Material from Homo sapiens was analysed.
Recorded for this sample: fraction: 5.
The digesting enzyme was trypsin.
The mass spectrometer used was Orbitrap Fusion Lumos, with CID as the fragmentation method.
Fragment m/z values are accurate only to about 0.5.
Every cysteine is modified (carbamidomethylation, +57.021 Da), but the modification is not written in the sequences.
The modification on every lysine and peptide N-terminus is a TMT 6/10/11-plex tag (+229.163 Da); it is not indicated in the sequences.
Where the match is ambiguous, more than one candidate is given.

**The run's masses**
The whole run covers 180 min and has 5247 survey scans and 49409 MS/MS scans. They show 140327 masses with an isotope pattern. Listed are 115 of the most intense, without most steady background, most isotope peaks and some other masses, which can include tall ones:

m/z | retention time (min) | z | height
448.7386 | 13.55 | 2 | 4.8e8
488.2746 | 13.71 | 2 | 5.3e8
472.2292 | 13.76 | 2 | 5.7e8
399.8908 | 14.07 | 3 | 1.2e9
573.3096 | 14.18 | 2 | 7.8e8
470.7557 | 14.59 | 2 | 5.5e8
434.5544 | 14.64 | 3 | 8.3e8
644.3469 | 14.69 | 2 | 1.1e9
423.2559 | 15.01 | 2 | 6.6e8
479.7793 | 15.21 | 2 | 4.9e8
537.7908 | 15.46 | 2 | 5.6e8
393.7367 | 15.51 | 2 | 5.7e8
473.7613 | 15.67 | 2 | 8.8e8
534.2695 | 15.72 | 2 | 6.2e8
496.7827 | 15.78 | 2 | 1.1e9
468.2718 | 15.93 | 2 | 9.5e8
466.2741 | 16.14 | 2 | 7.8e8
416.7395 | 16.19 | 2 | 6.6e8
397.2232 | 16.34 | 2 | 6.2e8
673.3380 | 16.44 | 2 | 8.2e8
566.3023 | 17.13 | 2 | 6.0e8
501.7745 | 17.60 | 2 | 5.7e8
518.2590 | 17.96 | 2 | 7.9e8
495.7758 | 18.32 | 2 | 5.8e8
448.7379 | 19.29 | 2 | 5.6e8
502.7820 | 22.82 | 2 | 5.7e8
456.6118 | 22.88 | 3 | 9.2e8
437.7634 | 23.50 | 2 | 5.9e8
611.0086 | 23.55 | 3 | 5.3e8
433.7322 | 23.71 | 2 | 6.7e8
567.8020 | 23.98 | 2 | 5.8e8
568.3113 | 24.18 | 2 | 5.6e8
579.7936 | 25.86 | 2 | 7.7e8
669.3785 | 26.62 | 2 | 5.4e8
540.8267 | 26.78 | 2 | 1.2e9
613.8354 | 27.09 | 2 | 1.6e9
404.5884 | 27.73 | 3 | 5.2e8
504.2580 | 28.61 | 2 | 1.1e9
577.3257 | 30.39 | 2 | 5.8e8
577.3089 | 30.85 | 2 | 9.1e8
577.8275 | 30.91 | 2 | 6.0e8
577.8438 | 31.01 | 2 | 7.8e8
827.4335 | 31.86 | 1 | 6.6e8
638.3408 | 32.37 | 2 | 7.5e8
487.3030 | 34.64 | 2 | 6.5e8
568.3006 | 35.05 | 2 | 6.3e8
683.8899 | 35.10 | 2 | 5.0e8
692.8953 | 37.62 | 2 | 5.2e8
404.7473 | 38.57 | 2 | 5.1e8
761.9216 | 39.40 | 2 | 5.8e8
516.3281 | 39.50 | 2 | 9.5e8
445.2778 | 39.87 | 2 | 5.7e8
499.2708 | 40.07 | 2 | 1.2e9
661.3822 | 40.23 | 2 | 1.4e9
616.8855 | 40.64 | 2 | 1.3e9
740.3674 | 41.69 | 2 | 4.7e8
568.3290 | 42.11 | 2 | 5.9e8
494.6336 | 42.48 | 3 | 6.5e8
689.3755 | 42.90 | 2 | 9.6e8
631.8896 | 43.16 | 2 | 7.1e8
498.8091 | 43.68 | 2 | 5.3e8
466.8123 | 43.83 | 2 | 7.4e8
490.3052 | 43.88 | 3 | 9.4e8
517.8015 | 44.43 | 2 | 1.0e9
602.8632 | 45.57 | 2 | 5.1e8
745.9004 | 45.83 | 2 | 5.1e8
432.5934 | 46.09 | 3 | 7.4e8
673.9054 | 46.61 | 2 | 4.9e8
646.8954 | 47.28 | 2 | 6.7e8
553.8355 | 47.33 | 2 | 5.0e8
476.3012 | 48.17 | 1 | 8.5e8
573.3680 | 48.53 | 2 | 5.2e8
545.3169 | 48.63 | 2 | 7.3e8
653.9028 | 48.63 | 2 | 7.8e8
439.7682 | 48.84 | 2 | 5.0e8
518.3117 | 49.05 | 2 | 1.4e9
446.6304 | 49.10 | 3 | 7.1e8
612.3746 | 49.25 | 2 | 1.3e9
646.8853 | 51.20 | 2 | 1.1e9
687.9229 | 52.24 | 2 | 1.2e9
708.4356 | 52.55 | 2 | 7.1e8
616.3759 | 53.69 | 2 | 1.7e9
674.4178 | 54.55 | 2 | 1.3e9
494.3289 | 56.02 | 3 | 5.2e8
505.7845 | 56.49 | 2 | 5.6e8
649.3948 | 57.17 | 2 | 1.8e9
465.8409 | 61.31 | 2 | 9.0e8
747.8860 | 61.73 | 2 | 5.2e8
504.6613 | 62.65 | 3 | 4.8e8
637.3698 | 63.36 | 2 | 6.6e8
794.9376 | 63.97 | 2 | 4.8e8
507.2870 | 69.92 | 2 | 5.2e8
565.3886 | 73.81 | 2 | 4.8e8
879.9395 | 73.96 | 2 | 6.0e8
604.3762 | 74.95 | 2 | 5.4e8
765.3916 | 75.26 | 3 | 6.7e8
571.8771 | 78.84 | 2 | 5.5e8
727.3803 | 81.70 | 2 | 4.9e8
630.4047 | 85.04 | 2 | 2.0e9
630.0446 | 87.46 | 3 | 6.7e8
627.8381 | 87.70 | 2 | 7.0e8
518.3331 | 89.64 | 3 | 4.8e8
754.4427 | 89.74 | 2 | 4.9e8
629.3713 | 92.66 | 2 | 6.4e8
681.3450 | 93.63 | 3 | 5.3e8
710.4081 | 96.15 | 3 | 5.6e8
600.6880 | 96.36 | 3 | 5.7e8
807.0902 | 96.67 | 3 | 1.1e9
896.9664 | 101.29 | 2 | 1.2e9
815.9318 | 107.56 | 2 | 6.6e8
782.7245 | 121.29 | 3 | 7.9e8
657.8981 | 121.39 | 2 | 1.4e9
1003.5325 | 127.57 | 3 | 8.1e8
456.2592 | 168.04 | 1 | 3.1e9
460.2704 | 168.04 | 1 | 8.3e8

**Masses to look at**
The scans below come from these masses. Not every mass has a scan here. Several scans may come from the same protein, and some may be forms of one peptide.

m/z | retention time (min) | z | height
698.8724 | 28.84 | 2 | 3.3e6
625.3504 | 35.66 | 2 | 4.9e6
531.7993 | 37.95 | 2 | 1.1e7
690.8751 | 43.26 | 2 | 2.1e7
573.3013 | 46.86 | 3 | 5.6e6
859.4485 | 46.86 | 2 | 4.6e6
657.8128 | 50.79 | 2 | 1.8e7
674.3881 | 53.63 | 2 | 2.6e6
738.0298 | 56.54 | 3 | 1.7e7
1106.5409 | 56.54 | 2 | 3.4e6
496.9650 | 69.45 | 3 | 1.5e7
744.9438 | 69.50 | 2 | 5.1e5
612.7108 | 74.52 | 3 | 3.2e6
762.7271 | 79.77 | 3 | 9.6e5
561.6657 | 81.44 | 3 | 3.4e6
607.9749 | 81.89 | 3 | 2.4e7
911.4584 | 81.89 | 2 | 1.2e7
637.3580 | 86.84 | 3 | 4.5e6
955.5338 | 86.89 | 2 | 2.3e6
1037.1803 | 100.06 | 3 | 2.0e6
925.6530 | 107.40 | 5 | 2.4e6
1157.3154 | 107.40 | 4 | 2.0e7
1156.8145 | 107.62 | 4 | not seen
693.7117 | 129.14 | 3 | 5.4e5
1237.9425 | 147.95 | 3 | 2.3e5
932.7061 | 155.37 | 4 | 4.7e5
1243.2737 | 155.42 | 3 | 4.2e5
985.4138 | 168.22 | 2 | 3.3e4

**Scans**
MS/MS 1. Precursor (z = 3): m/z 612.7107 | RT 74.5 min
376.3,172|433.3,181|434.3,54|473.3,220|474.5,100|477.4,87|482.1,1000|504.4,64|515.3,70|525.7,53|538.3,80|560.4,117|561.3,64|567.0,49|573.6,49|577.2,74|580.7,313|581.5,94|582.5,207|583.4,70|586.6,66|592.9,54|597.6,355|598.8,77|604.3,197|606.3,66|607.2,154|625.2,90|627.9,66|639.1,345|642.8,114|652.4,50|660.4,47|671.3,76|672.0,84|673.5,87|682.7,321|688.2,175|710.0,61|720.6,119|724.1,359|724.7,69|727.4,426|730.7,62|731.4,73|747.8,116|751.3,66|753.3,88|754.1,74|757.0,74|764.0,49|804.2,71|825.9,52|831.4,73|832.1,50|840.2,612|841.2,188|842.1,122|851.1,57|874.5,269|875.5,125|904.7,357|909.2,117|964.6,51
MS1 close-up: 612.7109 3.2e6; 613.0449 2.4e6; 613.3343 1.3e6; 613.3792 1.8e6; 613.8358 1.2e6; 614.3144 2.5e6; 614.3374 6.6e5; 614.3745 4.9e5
Marked peaks: 376.3 -> y1 +K | 473.3 -> y2 +P | 560.4 -> y3 +S | 673.5 -> y4 +I | 874.5 -> y6 +SN | 482.1 -> b4^2+ | 582.5 -> b6^2+ +SN | 639.1 -> b7^2+ +I | 682.7 -> b8^2+ +S | 875.5 -> y6 isotope
Hits:
  FKIDSNISPK 0.99
From: ESF1 homolog (ESF1, Q9H501)

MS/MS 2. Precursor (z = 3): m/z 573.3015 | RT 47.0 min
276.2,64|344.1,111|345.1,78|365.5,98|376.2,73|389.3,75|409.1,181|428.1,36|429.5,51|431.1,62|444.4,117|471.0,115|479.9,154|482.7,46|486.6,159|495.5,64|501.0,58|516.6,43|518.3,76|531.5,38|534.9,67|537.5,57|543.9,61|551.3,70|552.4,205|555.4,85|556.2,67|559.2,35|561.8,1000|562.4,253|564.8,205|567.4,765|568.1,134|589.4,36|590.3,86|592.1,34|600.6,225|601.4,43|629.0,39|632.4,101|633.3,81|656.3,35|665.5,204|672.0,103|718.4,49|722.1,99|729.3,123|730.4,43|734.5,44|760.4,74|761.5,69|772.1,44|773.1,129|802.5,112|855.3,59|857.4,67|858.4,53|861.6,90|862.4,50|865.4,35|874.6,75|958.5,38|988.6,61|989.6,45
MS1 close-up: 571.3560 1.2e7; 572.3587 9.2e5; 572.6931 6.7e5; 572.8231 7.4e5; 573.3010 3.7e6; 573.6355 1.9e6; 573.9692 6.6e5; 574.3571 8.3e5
Marked peaks: 276.2 -> y2 +TR | 389.3 -> y3 +L | 518.3 -> y4 +E | 632.4 -> y5 +N | 760.4 -> y6 +Q | 861.6 -> y7 +T | 495.5 -> y8^2+ +Q | 729.3 -> b4 | 365.5 -> b4^2+ | 857.4 -> b5 +Q | 958.5 -> b6 +T | 479.9 -> b6^2+ | 543.9 -> b7^2+ +Q | 665.5 -> b9^2+ +NE | 722.1 -> b10^2+ +L | 672.0 -> y11-18^2+ | 471.0 -> b6-18^2+ | 567.4 -> precursor-18^3+ | 730.4 -> b4 isotope | 862.4 -> y7 isotope
Hits:
  QELEQTQNELTR 0.99
From: Kinesin-like protein KIF3B (KIF3B, O15066)

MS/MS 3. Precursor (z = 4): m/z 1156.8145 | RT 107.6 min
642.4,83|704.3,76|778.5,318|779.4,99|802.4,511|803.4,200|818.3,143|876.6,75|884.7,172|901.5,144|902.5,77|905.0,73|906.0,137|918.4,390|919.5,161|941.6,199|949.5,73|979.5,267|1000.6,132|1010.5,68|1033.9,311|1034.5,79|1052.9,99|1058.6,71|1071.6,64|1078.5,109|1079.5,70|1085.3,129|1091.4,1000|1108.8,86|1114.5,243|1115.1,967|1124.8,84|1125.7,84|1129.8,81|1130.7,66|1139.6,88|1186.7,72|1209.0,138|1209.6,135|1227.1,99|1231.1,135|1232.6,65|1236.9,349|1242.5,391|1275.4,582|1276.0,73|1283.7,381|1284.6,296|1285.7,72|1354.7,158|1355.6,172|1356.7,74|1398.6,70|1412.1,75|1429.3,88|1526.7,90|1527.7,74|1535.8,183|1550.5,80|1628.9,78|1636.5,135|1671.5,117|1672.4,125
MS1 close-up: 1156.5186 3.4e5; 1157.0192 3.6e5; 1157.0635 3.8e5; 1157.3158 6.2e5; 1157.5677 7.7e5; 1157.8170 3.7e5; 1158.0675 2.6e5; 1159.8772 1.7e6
Marked peaks: 802.4 -> y8 | 901.5 -> y9 +V | 1000.6 -> y10 +V | 1186.7 -> y12 +GE | 1283.7 -> y13 +P | 642.4 -> y13^2+ | 1354.7 -> y14 +A | 1526.7 -> y16 +GD | 1429.3 -> y25^2+ | 704.3 -> b4 | 918.4 -> b6 +VD | 1232.6 -> b9 +CPG | 778.5 -> b12^2+ +HGE | 884.7 -> b14^2+ +PD | 1412.1 -> b21^2+ | 941.6 -> b21^3+ | 1033.9 -> b23^3+ +LY | 1052.9 -> b24^3+ +G | 1671.5 -> b26^2+ +DA | 1209.0 -> b29^3+ +PGE | 1355.6 -> b34^3+ | 902.5 -> y9 isotope | 919.5 -> b6 isotope | 1284.6 -> y13 isotope
Hits:
  ETEDVDCPGHGEPDVLKDELQLYGDAPGEVVPSGESGLR 0.99
From: Isoform 3 of Transmembrane protein 40 (TMEM40, Q8WWA1-3)

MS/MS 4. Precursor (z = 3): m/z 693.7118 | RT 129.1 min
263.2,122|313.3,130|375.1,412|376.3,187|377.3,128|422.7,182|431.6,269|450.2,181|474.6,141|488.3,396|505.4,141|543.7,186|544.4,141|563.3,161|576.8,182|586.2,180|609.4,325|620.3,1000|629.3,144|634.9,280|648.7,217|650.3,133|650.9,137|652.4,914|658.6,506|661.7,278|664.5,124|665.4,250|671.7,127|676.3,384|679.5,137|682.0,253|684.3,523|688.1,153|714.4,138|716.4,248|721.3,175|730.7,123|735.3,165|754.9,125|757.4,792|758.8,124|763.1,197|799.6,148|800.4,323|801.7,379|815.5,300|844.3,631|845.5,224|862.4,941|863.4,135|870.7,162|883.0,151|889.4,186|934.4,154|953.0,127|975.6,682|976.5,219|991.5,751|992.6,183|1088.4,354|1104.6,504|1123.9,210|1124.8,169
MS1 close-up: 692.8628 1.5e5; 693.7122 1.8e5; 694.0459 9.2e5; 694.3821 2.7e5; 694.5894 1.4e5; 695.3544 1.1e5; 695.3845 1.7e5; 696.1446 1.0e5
Marked peaks: 450.2 -> y4 | 563.3 -> y5 +L | 620.3 -> y6 +G | 757.4 -> y7 +H | 422.7 -> y8^2+ +S | 991.5 -> y9 +F | 1104.6 -> y10 +I | 609.4 -> y11^2+ +I | 714.4 -> y13^2+ +PL | 652.4 -> b4 | 862.4 -> b6 +PL | 975.6 -> b7 +I | 730.7 -> b11^2+ | 953.0 -> b16^2+ | 870.7 -> b15-18^2+ | 375.1 -> y3-18 or b5^2+ | 815.5 -> b13^2+ or y15-18^2+ | 844.3 -> y8 or b14^2+ | 863.4 -> b6 isotope | 976.5 -> b7 isotope | 992.6 -> y9 isotope
Hits:
  DSGYPLIIFSHGLGAFR 0.99
From: Platelet-activating factor acetylhydrolase 2, cytoplasmic (PAFAH2, Q99487)

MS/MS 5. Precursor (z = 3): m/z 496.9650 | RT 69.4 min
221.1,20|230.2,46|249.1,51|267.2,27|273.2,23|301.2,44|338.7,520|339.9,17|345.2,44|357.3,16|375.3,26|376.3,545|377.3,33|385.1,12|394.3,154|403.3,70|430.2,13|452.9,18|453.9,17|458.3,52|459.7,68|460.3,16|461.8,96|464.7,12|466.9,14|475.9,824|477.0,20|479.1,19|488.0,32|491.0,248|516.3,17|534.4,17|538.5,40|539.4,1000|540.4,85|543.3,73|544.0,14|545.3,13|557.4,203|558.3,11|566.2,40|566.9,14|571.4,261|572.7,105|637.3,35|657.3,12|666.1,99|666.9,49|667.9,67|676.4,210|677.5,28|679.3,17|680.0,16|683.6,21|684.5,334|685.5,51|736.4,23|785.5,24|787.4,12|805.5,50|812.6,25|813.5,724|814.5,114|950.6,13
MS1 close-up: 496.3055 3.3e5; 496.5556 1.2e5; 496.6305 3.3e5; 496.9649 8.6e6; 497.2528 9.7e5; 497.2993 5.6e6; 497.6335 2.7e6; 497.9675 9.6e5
Marked peaks: 376.3 -> y1 +K | 539.4 -> y2 +Y | 676.4 -> y3 +H | 338.7 -> y3^2+ | 805.5 -> y4 +E | 403.3 -> y4^2+ | 572.7 -> y7^2+ +ILI | 345.2 -> b1 +D | 458.3 -> b2 +I | 571.4 -> b3 +L | 684.5 -> b4 +I | 813.5 -> b5 +E | 950.6 -> b6 +H | 475.9 -> b6^2+ | 557.4 -> b7^2+ +Y | 394.3 -> y4-18^2+ | 491.0 -> precursor-18^3+ | 377.3 -> y1 isotope | 540.4 -> y2 isotope | 677.5 -> y3 isotope | 685.5 -> b4 isotope | 814.5 -> b5 isotope
Hits:
  DILIEHYK 0.99
From: 5'-nucleotidase domain-containing protein 2 (NT5DC2, Q9H857)

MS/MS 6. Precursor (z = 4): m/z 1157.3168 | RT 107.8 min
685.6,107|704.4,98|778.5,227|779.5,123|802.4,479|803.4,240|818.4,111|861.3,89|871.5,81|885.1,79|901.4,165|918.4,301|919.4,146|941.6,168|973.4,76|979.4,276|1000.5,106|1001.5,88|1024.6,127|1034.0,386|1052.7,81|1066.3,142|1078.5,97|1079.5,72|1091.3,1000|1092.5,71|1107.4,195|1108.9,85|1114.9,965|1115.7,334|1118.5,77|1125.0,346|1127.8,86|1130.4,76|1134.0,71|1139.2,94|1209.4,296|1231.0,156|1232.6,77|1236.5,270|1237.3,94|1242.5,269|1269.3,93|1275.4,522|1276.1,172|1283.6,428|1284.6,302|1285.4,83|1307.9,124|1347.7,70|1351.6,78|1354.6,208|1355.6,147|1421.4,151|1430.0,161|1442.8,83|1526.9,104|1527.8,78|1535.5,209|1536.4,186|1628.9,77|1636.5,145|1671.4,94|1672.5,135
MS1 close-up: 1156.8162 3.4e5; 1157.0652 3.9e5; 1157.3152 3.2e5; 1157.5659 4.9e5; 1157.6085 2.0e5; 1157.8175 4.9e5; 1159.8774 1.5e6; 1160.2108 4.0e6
Marked peaks: 802.4 -> y8 | 1000.5 -> y10 +VV | 1283.6 -> y13 +PGE | 1354.6 -> y14 +A | 1535.5 -> y27^2+ | 704.4 -> b4 | 918.4 -> b6 +VD | 1232.6 -> b9 +CPG | 685.6 -> b10^2+ +H | 778.5 -> b12^2+ +GE | 861.3 -> b19^3+ | 1347.7 -> b20^2+ +L | 941.6 -> b21^3+ +Q | 979.4 -> b22^3+ +L | 1052.7 -> b24^3+ +YG | 1671.4 -> b26^2+ +DA | 1114.9 -> b26^3+ | 1351.6 -> b10-18 | 901.4 -> y9 or b6-17 | 919.4 -> b6 isotope | 1284.6 -> y13 isotope | 1355.6 -> y14 isotope
Hits:
  ETEDVDCPGHGEPDVLKDELQLYGDAPGEVVPSGESGLR picked at isotope +2 0.98
From: Isoform 3 of Transmembrane protein 40 (TMEM40, Q8WWA1-3)

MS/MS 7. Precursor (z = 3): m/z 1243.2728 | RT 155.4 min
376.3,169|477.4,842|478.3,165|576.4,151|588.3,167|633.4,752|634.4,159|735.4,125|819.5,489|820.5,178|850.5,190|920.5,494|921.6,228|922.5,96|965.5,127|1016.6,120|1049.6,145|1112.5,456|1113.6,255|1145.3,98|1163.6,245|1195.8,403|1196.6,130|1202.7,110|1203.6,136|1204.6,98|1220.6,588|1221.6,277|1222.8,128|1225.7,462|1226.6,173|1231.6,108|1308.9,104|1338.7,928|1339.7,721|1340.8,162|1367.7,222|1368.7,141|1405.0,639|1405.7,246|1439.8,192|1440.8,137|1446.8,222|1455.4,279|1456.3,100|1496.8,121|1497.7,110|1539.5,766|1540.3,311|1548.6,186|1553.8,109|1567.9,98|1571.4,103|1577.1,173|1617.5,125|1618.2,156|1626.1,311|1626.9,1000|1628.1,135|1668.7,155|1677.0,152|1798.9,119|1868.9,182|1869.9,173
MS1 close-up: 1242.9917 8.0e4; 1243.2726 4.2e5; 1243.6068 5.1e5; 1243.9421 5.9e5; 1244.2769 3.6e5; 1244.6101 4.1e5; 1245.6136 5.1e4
Marked peaks: 376.3 -> y1 +K | 477.4 -> y2 +T | 576.4 -> y3 +V | 633.4 -> y4 +G | 819.5 -> y5 +W | 920.5 -> y6 +T | 1049.6 -> y7 +E | 1163.6 -> y8 +N | 1220.6 -> y9 +G | 1367.7 -> y10 +F | 1496.8 -> y11 +E | 1145.3 -> y18^2+ | 1195.8 -> y19^2+ +T | 1308.9 -> y21^2+ +LI | 588.3 -> b4 | 735.4 -> b5 +F | 850.5 -> b6 +D | 965.5 -> b7 +N(+0.98) | 1112.5 -> b8 +F | 1225.7 -> b9 +L | 1338.7 -> b10 +I | 1439.8 -> b11 +T | 1553.8 -> b12 +N | 1868.9 -> b15 +DEA | 1016.6 -> b16^2+ +Y | 1405.0 -> b23^2+ | 1455.4 -> b24^2+ +T | 1548.6 -> b25^2+ +W | 1577.1 -> b26^2+ +G | 1677.0 -> b28^2+ +VT | 1202.7 -> y9-18 | 1203.6 -> y9-17 | 1539.5 -> b25-18^2+ | 1567.9 -> b26-18^2+ | 1617.5 -> b27-18^2+ | 1626.1 -> b27^2+ or y12 | 478.3 -> y2 isotope | 634.4 -> y4 isotope | 820.5 -> y5 isotope | 921.6 -> y6 isotope | 1113.6 -> b8 isotope | 1204.6 -> y9-17 isotope | 1221.6 -> y9 isotope | 1226.6 -> b9 isotope | 1339.7 -> b10 isotope | 1368.7 -> y10 isotope | 1440.8 -> b11 isotope | 1497.7 -> y11 isotope | 1869.9 -> b15 isotope
Hits:
  SGTIFDN(+0.98)FLITNDEAYAEEFGNETWGVTK 0.98
From: Calreticulin (CALR, P27797)

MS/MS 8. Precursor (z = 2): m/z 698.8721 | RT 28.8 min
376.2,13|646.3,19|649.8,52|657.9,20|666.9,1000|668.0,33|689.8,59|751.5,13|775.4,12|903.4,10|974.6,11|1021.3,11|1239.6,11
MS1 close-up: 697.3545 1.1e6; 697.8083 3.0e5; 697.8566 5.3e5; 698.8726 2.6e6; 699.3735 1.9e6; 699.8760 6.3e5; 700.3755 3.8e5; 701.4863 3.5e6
Marked peaks: 751.5 -> y4 | 646.3 -> b4 | 775.4 -> b5 +E | 689.8 -> precursor-18^2+
Hits:
  ESAEEM(+15.99)VK 0.80
  DGEDEFVK 0.10
The evidence is split between these peptides.
From: ESF1 homolog (ESF1, Q9H501), if the peptide is right

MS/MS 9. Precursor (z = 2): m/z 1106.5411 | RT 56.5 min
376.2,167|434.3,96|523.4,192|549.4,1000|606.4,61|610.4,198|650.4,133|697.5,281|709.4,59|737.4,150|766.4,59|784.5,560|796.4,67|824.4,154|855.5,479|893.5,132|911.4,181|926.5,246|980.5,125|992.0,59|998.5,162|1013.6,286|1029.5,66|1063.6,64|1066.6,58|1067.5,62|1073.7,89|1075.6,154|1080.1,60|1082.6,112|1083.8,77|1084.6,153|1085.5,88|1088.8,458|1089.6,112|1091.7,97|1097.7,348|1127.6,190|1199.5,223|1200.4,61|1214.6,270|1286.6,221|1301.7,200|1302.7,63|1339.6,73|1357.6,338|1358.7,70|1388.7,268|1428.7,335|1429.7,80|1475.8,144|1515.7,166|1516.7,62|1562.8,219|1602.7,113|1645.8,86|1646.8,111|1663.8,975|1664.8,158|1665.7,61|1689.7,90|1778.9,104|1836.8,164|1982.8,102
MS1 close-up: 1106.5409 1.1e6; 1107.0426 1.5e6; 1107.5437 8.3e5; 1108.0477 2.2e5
Marked peaks: 376.2 -> y1 +K | 523.4 -> y2 +F | 610.4 -> y3 +S | 697.5 -> y4 +S | 784.5 -> y5 +S | 855.5 -> y6 +A | 926.5 -> y7 +A | 1013.6 -> y8 +S | 1127.6 -> y9 +N | 1214.6 -> y10 +S | 1301.7 -> y11 +S | 1388.7 -> y12 +S | 1475.8 -> y13 +S | 1562.8 -> y14 +S | 1663.8 -> y15 +T | 1778.9 -> y16 +D | 434.3 -> b2 +GF | 549.4 -> b3 +D | 650.4 -> b4 +T | 737.4 -> b5 +S | 824.4 -> b6 +S | 911.4 -> b7 +S | 998.5 -> b8 +S | 1199.5 -> b10 +SN | 1286.6 -> b11 +S | 1357.6 -> b12 +A | 1428.7 -> b13 +A | 1515.7 -> b14 +S | 1602.7 -> b15 +S | 1689.7 -> b16 +S | 1836.8 -> b17 +F | 766.4 -> y5-18 | 1645.8 -> y15-18 | 1646.8 -> y15-17 | 893.5 -> b7-18 | 980.5 -> b8-18 | 1067.5 -> b9-18 | 1339.6 -> b12-18 | 709.4 -> a5 | 796.4 -> a6 | 1097.7 -> precursor-18^2+ | 1200.4 -> b10 isotope | 1302.7 -> y11 isotope | 1358.7 -> b12 isotope | 1429.7 -> b13 isotope | 1516.7 -> b14 isotope | 1664.8 -> y15 isotope
Hits:
  GFDTSSSSSNSAASSSFK 0.99
From: Nuclear pore complex protein Nup153 (NUP153, P49790)

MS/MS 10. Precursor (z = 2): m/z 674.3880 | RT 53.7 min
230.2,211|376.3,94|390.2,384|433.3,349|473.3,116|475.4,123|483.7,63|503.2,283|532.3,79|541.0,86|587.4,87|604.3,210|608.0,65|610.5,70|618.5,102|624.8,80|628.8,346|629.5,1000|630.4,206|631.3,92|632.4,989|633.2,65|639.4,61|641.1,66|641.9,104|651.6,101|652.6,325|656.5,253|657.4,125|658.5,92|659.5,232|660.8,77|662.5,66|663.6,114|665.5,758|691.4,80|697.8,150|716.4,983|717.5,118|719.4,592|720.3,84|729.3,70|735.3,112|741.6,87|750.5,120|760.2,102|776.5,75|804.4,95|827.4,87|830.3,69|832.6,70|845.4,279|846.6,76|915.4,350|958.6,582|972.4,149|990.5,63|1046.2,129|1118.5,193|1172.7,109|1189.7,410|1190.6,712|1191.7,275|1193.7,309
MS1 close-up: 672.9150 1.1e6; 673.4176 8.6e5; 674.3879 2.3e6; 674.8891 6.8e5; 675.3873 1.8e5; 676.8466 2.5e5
Marked peaks: 376.3 -> y1 +K | 433.3 -> y2 +G | 532.3 -> y3 +V | 629.5 -> y4 +P | 716.4 -> y5 +S | 845.4 -> y6 +E | 958.6 -> y7 +L | 390.2 -> b1 +C | 503.2 -> b2 +L | 632.4 -> b3 +E | 719.4 -> b4 +S | 915.4 -> b6 +PV | 972.4 -> b7 +G | 475.4 -> a2 | 604.3 -> a3 | 691.4 -> a4 | 665.5 -> precursor-18^2+ | 630.4 -> y4 isotope | 633.2 -> b3 isotope | 717.5 -> y5 isotope | 720.3 -> b4 isotope
Hits:
  CLESPVGK 0.99
From: Isoform 2 of Casein kinase I isoform alpha (CSNK1A1, P48729-2)

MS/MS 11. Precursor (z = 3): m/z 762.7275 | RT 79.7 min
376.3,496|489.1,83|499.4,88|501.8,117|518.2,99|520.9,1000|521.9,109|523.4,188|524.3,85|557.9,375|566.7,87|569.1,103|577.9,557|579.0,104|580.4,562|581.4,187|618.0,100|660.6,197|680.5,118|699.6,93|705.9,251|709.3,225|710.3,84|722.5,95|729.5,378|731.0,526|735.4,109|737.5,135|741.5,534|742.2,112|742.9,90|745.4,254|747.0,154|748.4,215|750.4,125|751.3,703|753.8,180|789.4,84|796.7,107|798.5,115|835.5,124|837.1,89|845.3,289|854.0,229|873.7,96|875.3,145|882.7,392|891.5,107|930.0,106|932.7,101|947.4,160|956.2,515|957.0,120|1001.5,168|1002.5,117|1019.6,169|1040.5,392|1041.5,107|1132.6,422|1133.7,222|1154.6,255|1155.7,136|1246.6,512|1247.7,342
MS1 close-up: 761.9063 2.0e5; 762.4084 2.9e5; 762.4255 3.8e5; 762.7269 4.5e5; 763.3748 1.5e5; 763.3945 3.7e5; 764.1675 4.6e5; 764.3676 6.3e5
Marked peaks: 376.3 -> y1 +K | 523.4 -> y2 +F | 580.4 -> y3 +G | 709.3 -> y4 +E | 1040.5 -> y7 +PM(+15.99)S | 520.9 -> y7^2+ | 1154.6 -> y8 +N | 577.9 -> y8^2+ | 499.4 -> b3 +IGV | 1019.6 -> b9 | 1132.6 -> b10 +I | 1246.6 -> b11 +N | 789.4 -> b14^2+ +PM(+15.99)S | 854.0 -> b15^2+ +E | 882.7 -> b16^2+ +G | 956.2 -> b17^2+ +F | 1001.5 -> b9-18 | 557.9 -> b10-18^2+ | 524.3 -> y2 isotope | 581.4 -> y3 isotope | 710.3 -> y4 isotope | 1002.5 -> b9-18 isotope | 1041.5 -> y7 isotope | 1133.7 -> b10 isotope | 1155.7 -> y8 isotope | 1247.7 -> b11 isotope
Hits:
  IGVSSDSGSINPM(+15.99)SEGFK 0.99
From: Nuclear pore complex protein Nup153 (NUP153, P49790)

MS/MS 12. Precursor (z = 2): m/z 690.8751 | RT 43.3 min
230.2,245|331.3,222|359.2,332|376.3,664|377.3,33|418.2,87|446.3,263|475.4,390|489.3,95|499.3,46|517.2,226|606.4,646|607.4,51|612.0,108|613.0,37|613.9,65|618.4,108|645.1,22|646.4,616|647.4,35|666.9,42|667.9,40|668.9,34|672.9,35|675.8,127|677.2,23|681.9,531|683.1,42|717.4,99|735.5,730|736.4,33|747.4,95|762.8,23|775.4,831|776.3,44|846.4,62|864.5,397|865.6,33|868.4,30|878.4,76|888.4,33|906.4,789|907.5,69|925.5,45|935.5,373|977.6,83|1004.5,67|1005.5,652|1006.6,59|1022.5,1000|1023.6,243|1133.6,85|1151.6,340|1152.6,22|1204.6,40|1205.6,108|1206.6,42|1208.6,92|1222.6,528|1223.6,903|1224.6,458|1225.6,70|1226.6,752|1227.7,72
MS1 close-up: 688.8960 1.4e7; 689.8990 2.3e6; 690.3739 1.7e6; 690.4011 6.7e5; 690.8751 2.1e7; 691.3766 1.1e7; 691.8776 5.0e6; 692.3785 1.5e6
Marked peaks: 376.3 -> y1 +K | 475.4 -> y2 +V | 606.4 -> y3 +M | 735.5 -> y4 +E | 864.5 -> y5 +E | 935.5 -> y6 +A | 1022.5 -> y7 +S | 359.2 -> b1 +E | 446.3 -> b2 +S | 517.2 -> b3 +A | 646.4 -> b4 +E | 775.4 -> b5 +E | 906.4 -> b6 +M | 1005.5 -> b7 +V | 717.4 -> y4-18 | 846.4 -> y5-18 | 1004.5 -> y7-18 | 499.3 -> b3-18 | 888.4 -> b6-18 | 331.3 -> a1 | 418.2 -> a2 | 489.3 -> a3 | 618.4 -> a4 | 747.4 -> a5 | 878.4 -> a6 | 977.6 -> a7 | 681.9 -> precursor-18^2+ | 377.3 -> y1 isotope | 607.4 -> y3 isotope | 647.4 -> b4 isotope | 736.4 -> y4 isotope | 776.3 -> b5 isotope | 865.6 -> y5 isotope | 907.5 -> b6 isotope | 1006.6 -> b7 isotope | 1023.6 -> y7 isotope
Hits:
  ESAEEMVK 0.99
From: ESF1 homolog (ESF1, Q9H501)

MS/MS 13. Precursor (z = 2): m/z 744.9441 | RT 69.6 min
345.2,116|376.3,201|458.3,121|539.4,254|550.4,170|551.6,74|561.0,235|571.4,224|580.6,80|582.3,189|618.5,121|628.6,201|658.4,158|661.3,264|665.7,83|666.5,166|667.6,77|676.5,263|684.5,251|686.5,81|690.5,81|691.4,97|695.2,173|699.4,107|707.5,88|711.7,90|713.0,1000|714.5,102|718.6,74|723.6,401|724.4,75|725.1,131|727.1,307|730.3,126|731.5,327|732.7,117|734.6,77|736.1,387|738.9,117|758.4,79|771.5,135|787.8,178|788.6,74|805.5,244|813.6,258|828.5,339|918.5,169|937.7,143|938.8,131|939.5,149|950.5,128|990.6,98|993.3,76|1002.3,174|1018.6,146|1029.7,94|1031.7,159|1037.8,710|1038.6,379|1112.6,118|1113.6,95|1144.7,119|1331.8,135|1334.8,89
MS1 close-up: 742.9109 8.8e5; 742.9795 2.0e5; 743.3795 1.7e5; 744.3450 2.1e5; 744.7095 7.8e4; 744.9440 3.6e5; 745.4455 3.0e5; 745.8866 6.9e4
The same neutral mass as scan 5, in a different charge state and at about the same time. Recurring here: that scan's b3, b4, b5, b6, y1, y2, y3 and y4.
Marked peaks: 376.3 -> y1 +K | 539.4 -> y2 +Y | 676.5 -> y3 +H | 805.5 -> y4 +E | 918.5 -> y5 +I | 1031.7 -> y6 +L | 1144.7 -> y7 +I | 345.2 -> b1 +D | 458.3 -> b2 +I | 571.4 -> b3 +L | 684.5 -> b4 +I | 813.6 -> b5 +E | 950.5 -> b6 +H | 658.4 -> y3-18 | 666.5 -> b4-18 | 736.1 -> precursor-18^2+ | 667.6 -> b4-18 isotope
Hits:
  DILIEHYK 0.99
From: 5'-nucleotidase domain-containing protein 2 (NT5DC2, Q9H857)

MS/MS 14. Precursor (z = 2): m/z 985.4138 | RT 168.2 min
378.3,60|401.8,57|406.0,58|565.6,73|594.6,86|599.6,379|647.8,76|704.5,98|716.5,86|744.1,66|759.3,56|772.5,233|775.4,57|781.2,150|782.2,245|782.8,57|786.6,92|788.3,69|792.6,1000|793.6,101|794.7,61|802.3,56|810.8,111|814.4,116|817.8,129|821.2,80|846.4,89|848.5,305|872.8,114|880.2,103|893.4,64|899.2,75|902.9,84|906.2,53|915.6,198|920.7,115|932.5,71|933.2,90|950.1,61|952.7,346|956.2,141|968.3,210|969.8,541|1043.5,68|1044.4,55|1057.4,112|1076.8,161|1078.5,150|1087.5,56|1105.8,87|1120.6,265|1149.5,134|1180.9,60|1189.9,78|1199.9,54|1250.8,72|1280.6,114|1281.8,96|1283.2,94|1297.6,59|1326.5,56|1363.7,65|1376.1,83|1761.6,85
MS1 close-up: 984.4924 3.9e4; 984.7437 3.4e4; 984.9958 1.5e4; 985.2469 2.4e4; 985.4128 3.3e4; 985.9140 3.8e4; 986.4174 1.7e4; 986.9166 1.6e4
Marked peaks: no ion series assigned
Hits: unidentified

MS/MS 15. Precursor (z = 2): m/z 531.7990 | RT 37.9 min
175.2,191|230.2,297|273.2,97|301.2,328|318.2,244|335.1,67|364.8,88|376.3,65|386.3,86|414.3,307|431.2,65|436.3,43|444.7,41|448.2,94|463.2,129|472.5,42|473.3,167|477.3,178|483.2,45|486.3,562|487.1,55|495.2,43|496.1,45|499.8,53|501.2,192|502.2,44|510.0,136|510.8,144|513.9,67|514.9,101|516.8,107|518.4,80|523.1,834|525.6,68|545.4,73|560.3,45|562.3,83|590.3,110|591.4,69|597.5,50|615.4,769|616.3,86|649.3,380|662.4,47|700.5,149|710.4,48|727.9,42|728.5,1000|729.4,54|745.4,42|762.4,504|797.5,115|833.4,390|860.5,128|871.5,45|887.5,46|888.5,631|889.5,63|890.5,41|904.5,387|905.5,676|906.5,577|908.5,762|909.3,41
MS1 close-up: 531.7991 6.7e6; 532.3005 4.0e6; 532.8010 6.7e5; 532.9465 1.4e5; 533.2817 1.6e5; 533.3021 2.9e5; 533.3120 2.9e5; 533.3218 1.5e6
Marked peaks: 175.2 -> y1 +R | 335.1 -> y2 +C | 448.2 -> y3 +L | 562.3 -> y4 +N | 649.3 -> y5 +S | 762.4 -> y6 +L | 301.2 -> b1 +A | 414.3 -> b2 +L | 501.2 -> b3 +S | 615.4 -> b4 +N | 728.5 -> b5 +L | 888.5 -> b6 +C | 318.2 -> y2-17 | 431.2 -> y3-17 | 745.4 -> y6-17 | 483.2 -> b3-18 | 597.5 -> b4-18 | 710.4 -> b5-18 | 871.5 -> b6-17 | 273.2 -> a1 | 386.3 -> a2 | 473.3 -> a3 | 700.5 -> a5 | 860.5 -> a6 | 523.1 -> precursor-18^2+ | 502.2 -> b3 isotope | 616.3 -> b4 isotope | 729.4 -> b5 isotope | 889.5 -> b6 isotope
Hits:
  ALSNLCR 0.99
From: Importin subunit alpha-5 (KPNA1, P52294) (or a close relative)

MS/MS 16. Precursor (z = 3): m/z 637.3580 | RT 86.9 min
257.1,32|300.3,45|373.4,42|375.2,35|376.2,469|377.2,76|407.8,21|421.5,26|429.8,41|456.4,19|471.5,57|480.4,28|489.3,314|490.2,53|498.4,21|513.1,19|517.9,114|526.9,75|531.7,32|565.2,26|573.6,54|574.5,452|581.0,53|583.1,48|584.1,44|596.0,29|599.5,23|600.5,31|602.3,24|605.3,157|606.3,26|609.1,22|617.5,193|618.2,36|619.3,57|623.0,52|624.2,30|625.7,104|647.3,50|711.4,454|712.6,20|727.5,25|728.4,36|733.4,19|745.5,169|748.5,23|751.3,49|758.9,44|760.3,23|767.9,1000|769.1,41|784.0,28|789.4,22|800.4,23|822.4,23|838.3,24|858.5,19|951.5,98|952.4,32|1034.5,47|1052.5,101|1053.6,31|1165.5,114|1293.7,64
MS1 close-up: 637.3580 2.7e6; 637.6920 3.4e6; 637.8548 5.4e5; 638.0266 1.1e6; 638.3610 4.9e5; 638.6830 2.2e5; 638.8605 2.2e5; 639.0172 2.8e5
Marked peaks: 376.2 -> y1 +K | 489.3 -> y2 +L | 617.5 -> y3 +Q | 745.5 -> y4 +Q | 858.5 -> y5 +L | 429.8 -> y5^2+ | 480.4 -> y6^2+ +T | 751.3 -> b5 | 838.3 -> b6 +S | 951.5 -> b7 +L | 1052.5 -> b8 +T | 526.9 -> b8^2+ | 1165.5 -> b9 +L | 1293.7 -> b10 +Q | 647.3 -> b10^2+ | 711.4 -> b11^2+ +Q | 767.9 -> b12^2+ +L | 727.5 -> y4-18 | 728.4 -> y4-17 | 517.9 -> b8-18^2+ | 574.5 -> b9-18^2+ | 377.2 -> y1 isotope | 490.2 -> y2 isotope | 952.4 -> b7 isotope | 1053.6 -> b8 isotope
Hits:
  YGEGDSLTLQQLK 0.99
From: Metal cation symporter ZIP14 (SLC39A14, Q15043)

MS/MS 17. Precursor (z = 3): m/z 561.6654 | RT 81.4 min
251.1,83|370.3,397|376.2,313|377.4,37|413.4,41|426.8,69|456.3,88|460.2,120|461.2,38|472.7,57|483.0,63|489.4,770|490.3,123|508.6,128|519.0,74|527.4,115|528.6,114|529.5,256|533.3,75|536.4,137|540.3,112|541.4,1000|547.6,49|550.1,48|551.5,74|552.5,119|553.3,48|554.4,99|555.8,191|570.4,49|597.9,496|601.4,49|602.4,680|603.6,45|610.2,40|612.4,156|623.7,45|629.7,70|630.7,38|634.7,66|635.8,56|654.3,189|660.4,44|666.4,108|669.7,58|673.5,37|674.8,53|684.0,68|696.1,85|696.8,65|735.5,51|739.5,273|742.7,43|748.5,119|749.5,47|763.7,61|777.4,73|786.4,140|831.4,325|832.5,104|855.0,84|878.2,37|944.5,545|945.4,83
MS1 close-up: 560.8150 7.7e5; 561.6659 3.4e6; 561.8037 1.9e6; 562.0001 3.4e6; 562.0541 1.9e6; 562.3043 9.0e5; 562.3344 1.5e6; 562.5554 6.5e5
Marked peaks: 376.2 -> y1 +K | 489.4 -> y2 +L | 602.4 -> y3 +L | 739.5 -> y4 +H | 370.3 -> y4^2+ | 426.8 -> y5^2+ +I | 527.4 -> y7^2+ +SN | 612.4 -> y9^2+ +LG | 460.2 -> b2 +DD | 831.4 -> b6 | 944.5 -> b7 +I | 472.7 -> b7^2+ | 541.4 -> b8^2+ +H | 597.9 -> b9^2+ +L | 654.3 -> b10^2+ +L | 377.4 -> y1 isotope | 461.2 -> b2 isotope | 490.3 -> y2 isotope | 603.6 -> y3 isotope | 832.5 -> b6 isotope | 945.4 -> b7 isotope
Hits:
  DDLGSNIHLLK 0.99
From: Intermediate filament family orphan 2 (IFFO2, Q5TF58)

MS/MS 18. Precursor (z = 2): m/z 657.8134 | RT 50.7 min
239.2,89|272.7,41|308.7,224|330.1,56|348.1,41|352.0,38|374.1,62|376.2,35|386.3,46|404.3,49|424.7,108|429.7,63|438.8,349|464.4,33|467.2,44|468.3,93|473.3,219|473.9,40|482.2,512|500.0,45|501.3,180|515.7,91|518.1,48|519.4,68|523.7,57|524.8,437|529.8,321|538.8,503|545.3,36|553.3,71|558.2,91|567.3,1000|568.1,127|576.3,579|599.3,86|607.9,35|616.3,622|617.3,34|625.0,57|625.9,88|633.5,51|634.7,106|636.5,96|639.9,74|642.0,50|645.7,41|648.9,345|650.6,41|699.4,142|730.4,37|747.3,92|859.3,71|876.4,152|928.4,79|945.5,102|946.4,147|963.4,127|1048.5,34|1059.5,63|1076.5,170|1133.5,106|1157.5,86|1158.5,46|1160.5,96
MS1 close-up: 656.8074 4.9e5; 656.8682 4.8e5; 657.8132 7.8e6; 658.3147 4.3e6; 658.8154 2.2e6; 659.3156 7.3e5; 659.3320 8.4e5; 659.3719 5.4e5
Marked peaks: 239.2 -> y2 +GY | 699.4 -> y6 | 386.3 -> b1 +R | 501.3 -> b2 +D | 616.3 -> b3 +D | 747.3 -> b4 +M | 876.4 -> b5 +E | 438.8 -> b5^2+ | 963.4 -> b6 +S | 482.2 -> b6^2+ | 1076.5 -> b7 +L | 538.8 -> b7^2+ | 1133.5 -> b8 +G | 567.3 -> b8^2+ | 599.3 -> b3-17 | 730.4 -> b4-17 | 859.3 -> b5-17 | 945.5 -> b6-18 | 946.4 -> b6-17 | 1059.5 -> b7-17 | 473.3 -> a2 | 1048.5 -> a7 | 648.9 -> precursor-18^2+ | 617.3 -> b3 isotope
Hits:
  RDDMESLGY 0.99
From: Isoform 2 of Casein kinase I isoform alpha (CSNK1A1, P48729-2) (or a close relative)

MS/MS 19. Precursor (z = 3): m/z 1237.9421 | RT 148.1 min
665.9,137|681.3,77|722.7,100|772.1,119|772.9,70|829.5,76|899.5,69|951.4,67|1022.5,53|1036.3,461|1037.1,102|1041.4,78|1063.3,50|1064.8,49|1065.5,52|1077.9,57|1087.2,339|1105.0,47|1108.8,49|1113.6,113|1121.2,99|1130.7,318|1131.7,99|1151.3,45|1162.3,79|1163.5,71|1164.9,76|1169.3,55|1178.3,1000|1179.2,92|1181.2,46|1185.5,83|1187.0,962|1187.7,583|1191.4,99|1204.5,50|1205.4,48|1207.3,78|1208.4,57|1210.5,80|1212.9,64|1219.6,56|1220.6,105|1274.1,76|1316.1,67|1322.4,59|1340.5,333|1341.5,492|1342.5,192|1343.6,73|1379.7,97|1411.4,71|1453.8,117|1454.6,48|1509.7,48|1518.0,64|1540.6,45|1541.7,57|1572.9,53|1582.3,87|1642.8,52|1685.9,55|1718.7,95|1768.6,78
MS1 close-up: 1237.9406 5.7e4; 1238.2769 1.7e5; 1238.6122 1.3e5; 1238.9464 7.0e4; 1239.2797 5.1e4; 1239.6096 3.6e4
Marked peaks: no ion series assigned
Hits: unknown

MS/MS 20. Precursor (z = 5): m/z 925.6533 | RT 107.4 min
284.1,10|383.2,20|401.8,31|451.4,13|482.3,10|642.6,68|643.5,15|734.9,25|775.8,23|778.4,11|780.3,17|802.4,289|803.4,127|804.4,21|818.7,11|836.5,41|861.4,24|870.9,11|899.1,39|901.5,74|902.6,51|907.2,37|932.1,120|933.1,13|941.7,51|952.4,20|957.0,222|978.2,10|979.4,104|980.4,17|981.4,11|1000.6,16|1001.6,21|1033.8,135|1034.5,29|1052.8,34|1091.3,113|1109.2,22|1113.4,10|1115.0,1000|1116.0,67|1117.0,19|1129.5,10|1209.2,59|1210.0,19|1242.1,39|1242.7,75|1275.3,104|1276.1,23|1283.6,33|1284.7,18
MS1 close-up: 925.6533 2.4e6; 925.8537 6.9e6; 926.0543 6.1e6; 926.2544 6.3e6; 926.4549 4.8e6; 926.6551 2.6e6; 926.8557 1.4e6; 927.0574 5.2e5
Same neutral mass as scan 3, at another charge and at about the same time. The peaks in common include that scan's b23^3+, y8, y9, y13 and y13^2+.
Marked peaks: 802.4 -> y8 | 401.8 -> y8^2+ | 901.5 -> y9 +V | 1283.6 -> y13 | 642.6 -> y13^2+ | 979.4 -> b22^3+ | 1033.8 -> b23^3+ +Y | 1091.3 -> b25^3+ +GD | 1115.0 -> b26^3+ +A | 1242.1 -> b30^3+ | 1275.3 -> b31^3+ +V | 957.0 -> y19-18^2+ | 902.6 -> y9 isotope | 1284.7 -> y13 isotope
Hits:
  ETEDVDCPGHGEPDVLKDELQLYGDAPGEVVPSGESGLR 0.90
From: Isoform 3 of Transmembrane protein 40 (TMEM40, Q8WWA1-3)

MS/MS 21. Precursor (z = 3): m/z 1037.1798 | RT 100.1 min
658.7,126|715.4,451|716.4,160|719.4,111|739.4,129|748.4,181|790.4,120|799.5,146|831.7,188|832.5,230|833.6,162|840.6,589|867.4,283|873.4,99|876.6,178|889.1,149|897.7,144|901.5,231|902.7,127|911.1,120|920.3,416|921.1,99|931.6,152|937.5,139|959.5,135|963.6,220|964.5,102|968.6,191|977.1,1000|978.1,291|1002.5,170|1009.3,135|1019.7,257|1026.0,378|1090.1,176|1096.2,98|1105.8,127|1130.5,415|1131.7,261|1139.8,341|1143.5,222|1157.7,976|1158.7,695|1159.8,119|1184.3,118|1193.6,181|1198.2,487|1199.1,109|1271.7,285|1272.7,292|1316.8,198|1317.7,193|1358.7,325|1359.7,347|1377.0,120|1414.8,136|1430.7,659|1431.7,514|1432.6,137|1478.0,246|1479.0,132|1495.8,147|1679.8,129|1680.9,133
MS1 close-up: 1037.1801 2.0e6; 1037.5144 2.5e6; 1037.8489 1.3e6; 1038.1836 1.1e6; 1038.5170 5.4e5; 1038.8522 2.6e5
Marked peaks: 719.4 -> y6 | 832.5 -> y7 +L | 931.6 -> y8 +V | 1157.7 -> y10 +PE | 1271.7 -> y11 +N | 1358.7 -> y12 +S | 1495.8 -> y13 +H | 748.4 -> y13^2+ | 1679.8 -> y15 +PS | 840.6 -> y15^2+ | 897.7 -> y16^2+ +N | 1198.2 -> y20^2+ | 1377.0 -> y23^2+ +NQD | 715.4 -> b4 | 901.5 -> b5 +W | 1002.5 -> b6 +T | 1130.5 -> b7 +Q | 1430.7 -> b9 +WN | 876.6 -> b12^2+ +PSH | 920.3 -> b13^2+ +S | 977.1 -> b14^2+ +N | 1090.1 -> b16^2+ +PE | 1139.8 -> b17^2+ +V | 867.4 -> b12-18^2+ | 911.1 -> b13-18^2+ | 1316.8 -> b20^2+ or b8 | 716.4 -> b4 isotope | 1131.7 -> b7 isotope | 1158.7 -> y10 isotope | 1359.7 -> y12 isotope | 1431.7 -> b9 isotope | 1680.9 -> y15 isotope
Hits:
  QNQDWTQWNPSHSNPEVLLQTTTR 0.99
From: CD44 antigen (CD44, P16070)

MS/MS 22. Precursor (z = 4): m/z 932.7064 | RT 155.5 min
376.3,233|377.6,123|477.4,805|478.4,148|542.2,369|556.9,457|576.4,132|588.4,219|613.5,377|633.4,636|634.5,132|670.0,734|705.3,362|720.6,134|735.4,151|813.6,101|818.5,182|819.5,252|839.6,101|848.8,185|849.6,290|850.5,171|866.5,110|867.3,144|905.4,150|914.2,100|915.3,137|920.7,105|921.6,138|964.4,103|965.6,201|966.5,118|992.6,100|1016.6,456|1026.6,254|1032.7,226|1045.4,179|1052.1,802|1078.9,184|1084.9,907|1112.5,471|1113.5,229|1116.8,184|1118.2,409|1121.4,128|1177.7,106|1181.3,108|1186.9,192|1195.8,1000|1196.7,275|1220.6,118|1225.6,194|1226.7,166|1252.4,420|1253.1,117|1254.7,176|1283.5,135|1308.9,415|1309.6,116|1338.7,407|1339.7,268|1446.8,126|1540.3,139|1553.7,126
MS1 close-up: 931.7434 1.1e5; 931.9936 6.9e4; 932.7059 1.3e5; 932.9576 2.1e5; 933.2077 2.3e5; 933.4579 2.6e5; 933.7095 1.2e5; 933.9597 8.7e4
The same neutral mass as scan 7, at another charge and at about the same time. Recurring here: that scan's y2, y3, y4, y5, y6, y9, y19^2+ and y21^2+.
Marked peaks: 376.3 -> y1 +K | 477.4 -> y2 +T | 576.4 -> y3 +V | 633.4 -> y4 +G | 819.5 -> y5 +W | 920.7 -> y6 +T | 1220.6 -> y9 +GNE | 813.6 -> y12^2+ +EEF | 1195.8 -> y19^2+ | 1252.4 -> y20^2+ +I | 1308.9 -> y21^2+ +L | 588.4 -> b4 | 735.4 -> b5 +F | 965.6 -> b7 +DN(+0.98) | 1112.5 -> b8 +F | 556.9 -> b8^2+ | 1225.6 -> b9 +L | 613.5 -> b9^2+ | 1338.7 -> b10 +I | 670.0 -> b10^2+ | 720.6 -> b11^2+ +T | 1553.7 -> b12 +N | 1016.6 -> b16^2+ | 1052.1 -> b17^2+ +A | 1116.8 -> b18^2+ +E | 1181.3 -> b19^2+ +E | 1254.7 -> b20^2+ +F | 1283.5 -> b21^2+ +G | 921.6 -> y14-18^2+ | 478.4 -> y2 isotope | 634.5 -> y4 isotope | 966.5 -> b7 isotope | 1113.5 -> b8 isotope | 1226.7 -> b9 isotope | 1339.7 -> b10 isotope
Hits:
  SGTIFDN(+0.98)FLITNDEAYAEEFGNETWGVTK 0.95
From: Calreticulin (CALR, P27797)

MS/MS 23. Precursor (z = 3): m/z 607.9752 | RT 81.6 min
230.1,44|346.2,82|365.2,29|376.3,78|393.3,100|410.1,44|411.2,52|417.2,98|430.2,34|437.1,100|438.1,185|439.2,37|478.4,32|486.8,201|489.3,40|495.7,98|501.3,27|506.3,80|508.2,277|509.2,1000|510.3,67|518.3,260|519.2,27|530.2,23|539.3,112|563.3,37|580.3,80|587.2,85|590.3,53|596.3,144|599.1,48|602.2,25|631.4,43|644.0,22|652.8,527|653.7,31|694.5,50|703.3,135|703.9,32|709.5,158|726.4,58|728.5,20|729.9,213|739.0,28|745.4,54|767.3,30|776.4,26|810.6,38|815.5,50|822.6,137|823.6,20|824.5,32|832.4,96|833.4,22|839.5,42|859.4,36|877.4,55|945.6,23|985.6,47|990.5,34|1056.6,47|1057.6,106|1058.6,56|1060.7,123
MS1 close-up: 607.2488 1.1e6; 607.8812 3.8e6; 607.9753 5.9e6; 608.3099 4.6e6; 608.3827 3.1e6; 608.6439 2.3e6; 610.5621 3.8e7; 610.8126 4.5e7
Marked peaks: 346.2 -> y3 +GNR | 417.2 -> y4 +A | 518.3 -> y5 +T | 631.4 -> y6 +I | 745.4 -> y7 +N | 832.4 -> y8 +S | 945.6 -> y9 +I | 430.2 -> b2 +EA | 590.3 -> b3 +C | 776.4 -> b4 +W | 877.4 -> b5 +T | 990.5 -> b6 +I | 495.7 -> b6^2+ | 539.3 -> b7^2+ +S | 596.3 -> b8^2+ +N | 652.8 -> b9^2+ +I | 703.3 -> b10^2+ +T | 739.0 -> b11^2+ +A | 767.3 -> b12^2+ +G | 824.5 -> b13^2+ +N | 859.4 -> b5-18 | 587.2 -> b8-18^2+ | 729.9 -> b11-18^2+ | 519.2 -> y5 isotope | 833.4 -> y8 isotope
Hits:
  EACWTISNITAGNR 0.90
From: Importin subunit alpha-5 (KPNA1, P52294) (or a close relative)

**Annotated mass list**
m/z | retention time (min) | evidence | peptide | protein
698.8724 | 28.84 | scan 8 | ESAEEM(+15.99)VK (uncertain) | ESF1, if the peptide is right
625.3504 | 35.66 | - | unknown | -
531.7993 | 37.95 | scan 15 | ALSNLCR | KPNA1 (or a close relative)
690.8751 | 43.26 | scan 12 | ESAEEMVK | ESF1
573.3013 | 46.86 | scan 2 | QELEQTQNELTR | KIF3B
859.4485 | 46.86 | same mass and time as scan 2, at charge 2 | QELEQTQNELTR | KIF3B
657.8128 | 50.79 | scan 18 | RDDMESLGY | CSNK1A1 (or a close relative)
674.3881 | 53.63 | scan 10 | CLESPVGK | CSNK1A1
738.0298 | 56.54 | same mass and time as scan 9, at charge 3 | GFDTSSSSSNSAASSSFK | NUP153
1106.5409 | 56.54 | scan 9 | GFDTSSSSSNSAASSSFK | NUP153
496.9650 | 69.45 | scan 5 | DILIEHYK | NT5DC2
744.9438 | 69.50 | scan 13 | DILIEHYK | NT5DC2
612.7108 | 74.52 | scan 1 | FKIDSNISPK | ESF1
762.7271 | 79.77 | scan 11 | IGVSSDSGSINPM(+15.99)SEGFK | NUP153
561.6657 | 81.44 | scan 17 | DDLGSNIHLLK | IFFO2
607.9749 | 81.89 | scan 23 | EACWTISNITAGNR | KPNA1 (or a close relative)
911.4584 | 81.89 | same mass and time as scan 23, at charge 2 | EACWTISNITAGNR | KPNA1 (or a close relative)
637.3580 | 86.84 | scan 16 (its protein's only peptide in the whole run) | YGEGDSLTLQQLK | SLC39A14 (rests on one peptide)
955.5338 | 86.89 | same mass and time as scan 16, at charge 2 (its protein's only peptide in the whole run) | YGEGDSLTLQQLK | SLC39A14 (rests on one peptide)
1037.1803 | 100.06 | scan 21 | QNQDWTQWNPSHSNPEVLLQTTTR | CD44
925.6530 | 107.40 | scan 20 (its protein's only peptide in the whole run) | ETEDVDCPGHGEPDVLKDELQLYGDAPGEVVPSGESGLR | TMEM40 (rests on one peptide)
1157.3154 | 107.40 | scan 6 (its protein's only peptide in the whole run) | ETEDVDCPGHGEPDVLKDELQLYGDAPGEVVPSGESGLR picked at isotope +2 | TMEM40 (rests on one peptide)
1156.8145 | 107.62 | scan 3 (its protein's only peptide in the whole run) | ETEDVDCPGHGEPDVLKDELQLYGDAPGEVVPSGESGLR | TMEM40 (rests on one peptide)
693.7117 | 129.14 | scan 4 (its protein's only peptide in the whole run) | DSGYPLIIFSHGLGAFR | PAFAH2 (rests on one peptide)
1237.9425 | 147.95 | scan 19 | unknown | -
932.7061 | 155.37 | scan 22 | SGTIFDN(+0.98)FLITNDEAYAEEFGNETWGVTK | CALR
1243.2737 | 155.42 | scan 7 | SGTIFDN(+0.98)FLITNDEAYAEEFGNETWGVTK | CALR
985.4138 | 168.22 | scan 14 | unknown | -

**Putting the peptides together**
- Scans 1 and 12: 2 peptides of ESF1 homolog (ESF1, Q9H501). These scans cover residues 146-155 and 613-620 of its 851 residues. Scan 8 may belong here too.
- Scans 9 and 11: 2 peptides of Nuclear pore complex protein Nup153 (NUP153, P49790). These scans cover residues 887-904 and 934-951 of its 1475 residues.
- Scans 10 and 18: 2 peptides of Isoform 2 of Casein kinase I isoform alpha (CSNK1A1, P48729-2). These scans cover residues 153-160 and 229-237 of its 365 residues. 1 of the peptides could also come from a close relative.
- Scans 15 and 23: 2 peptides of Importin subunit alpha-5 (KPNA1, P52294). These scans cover residues 235-241 and 357-370 of its 538 residues. Each could also come from a close relative.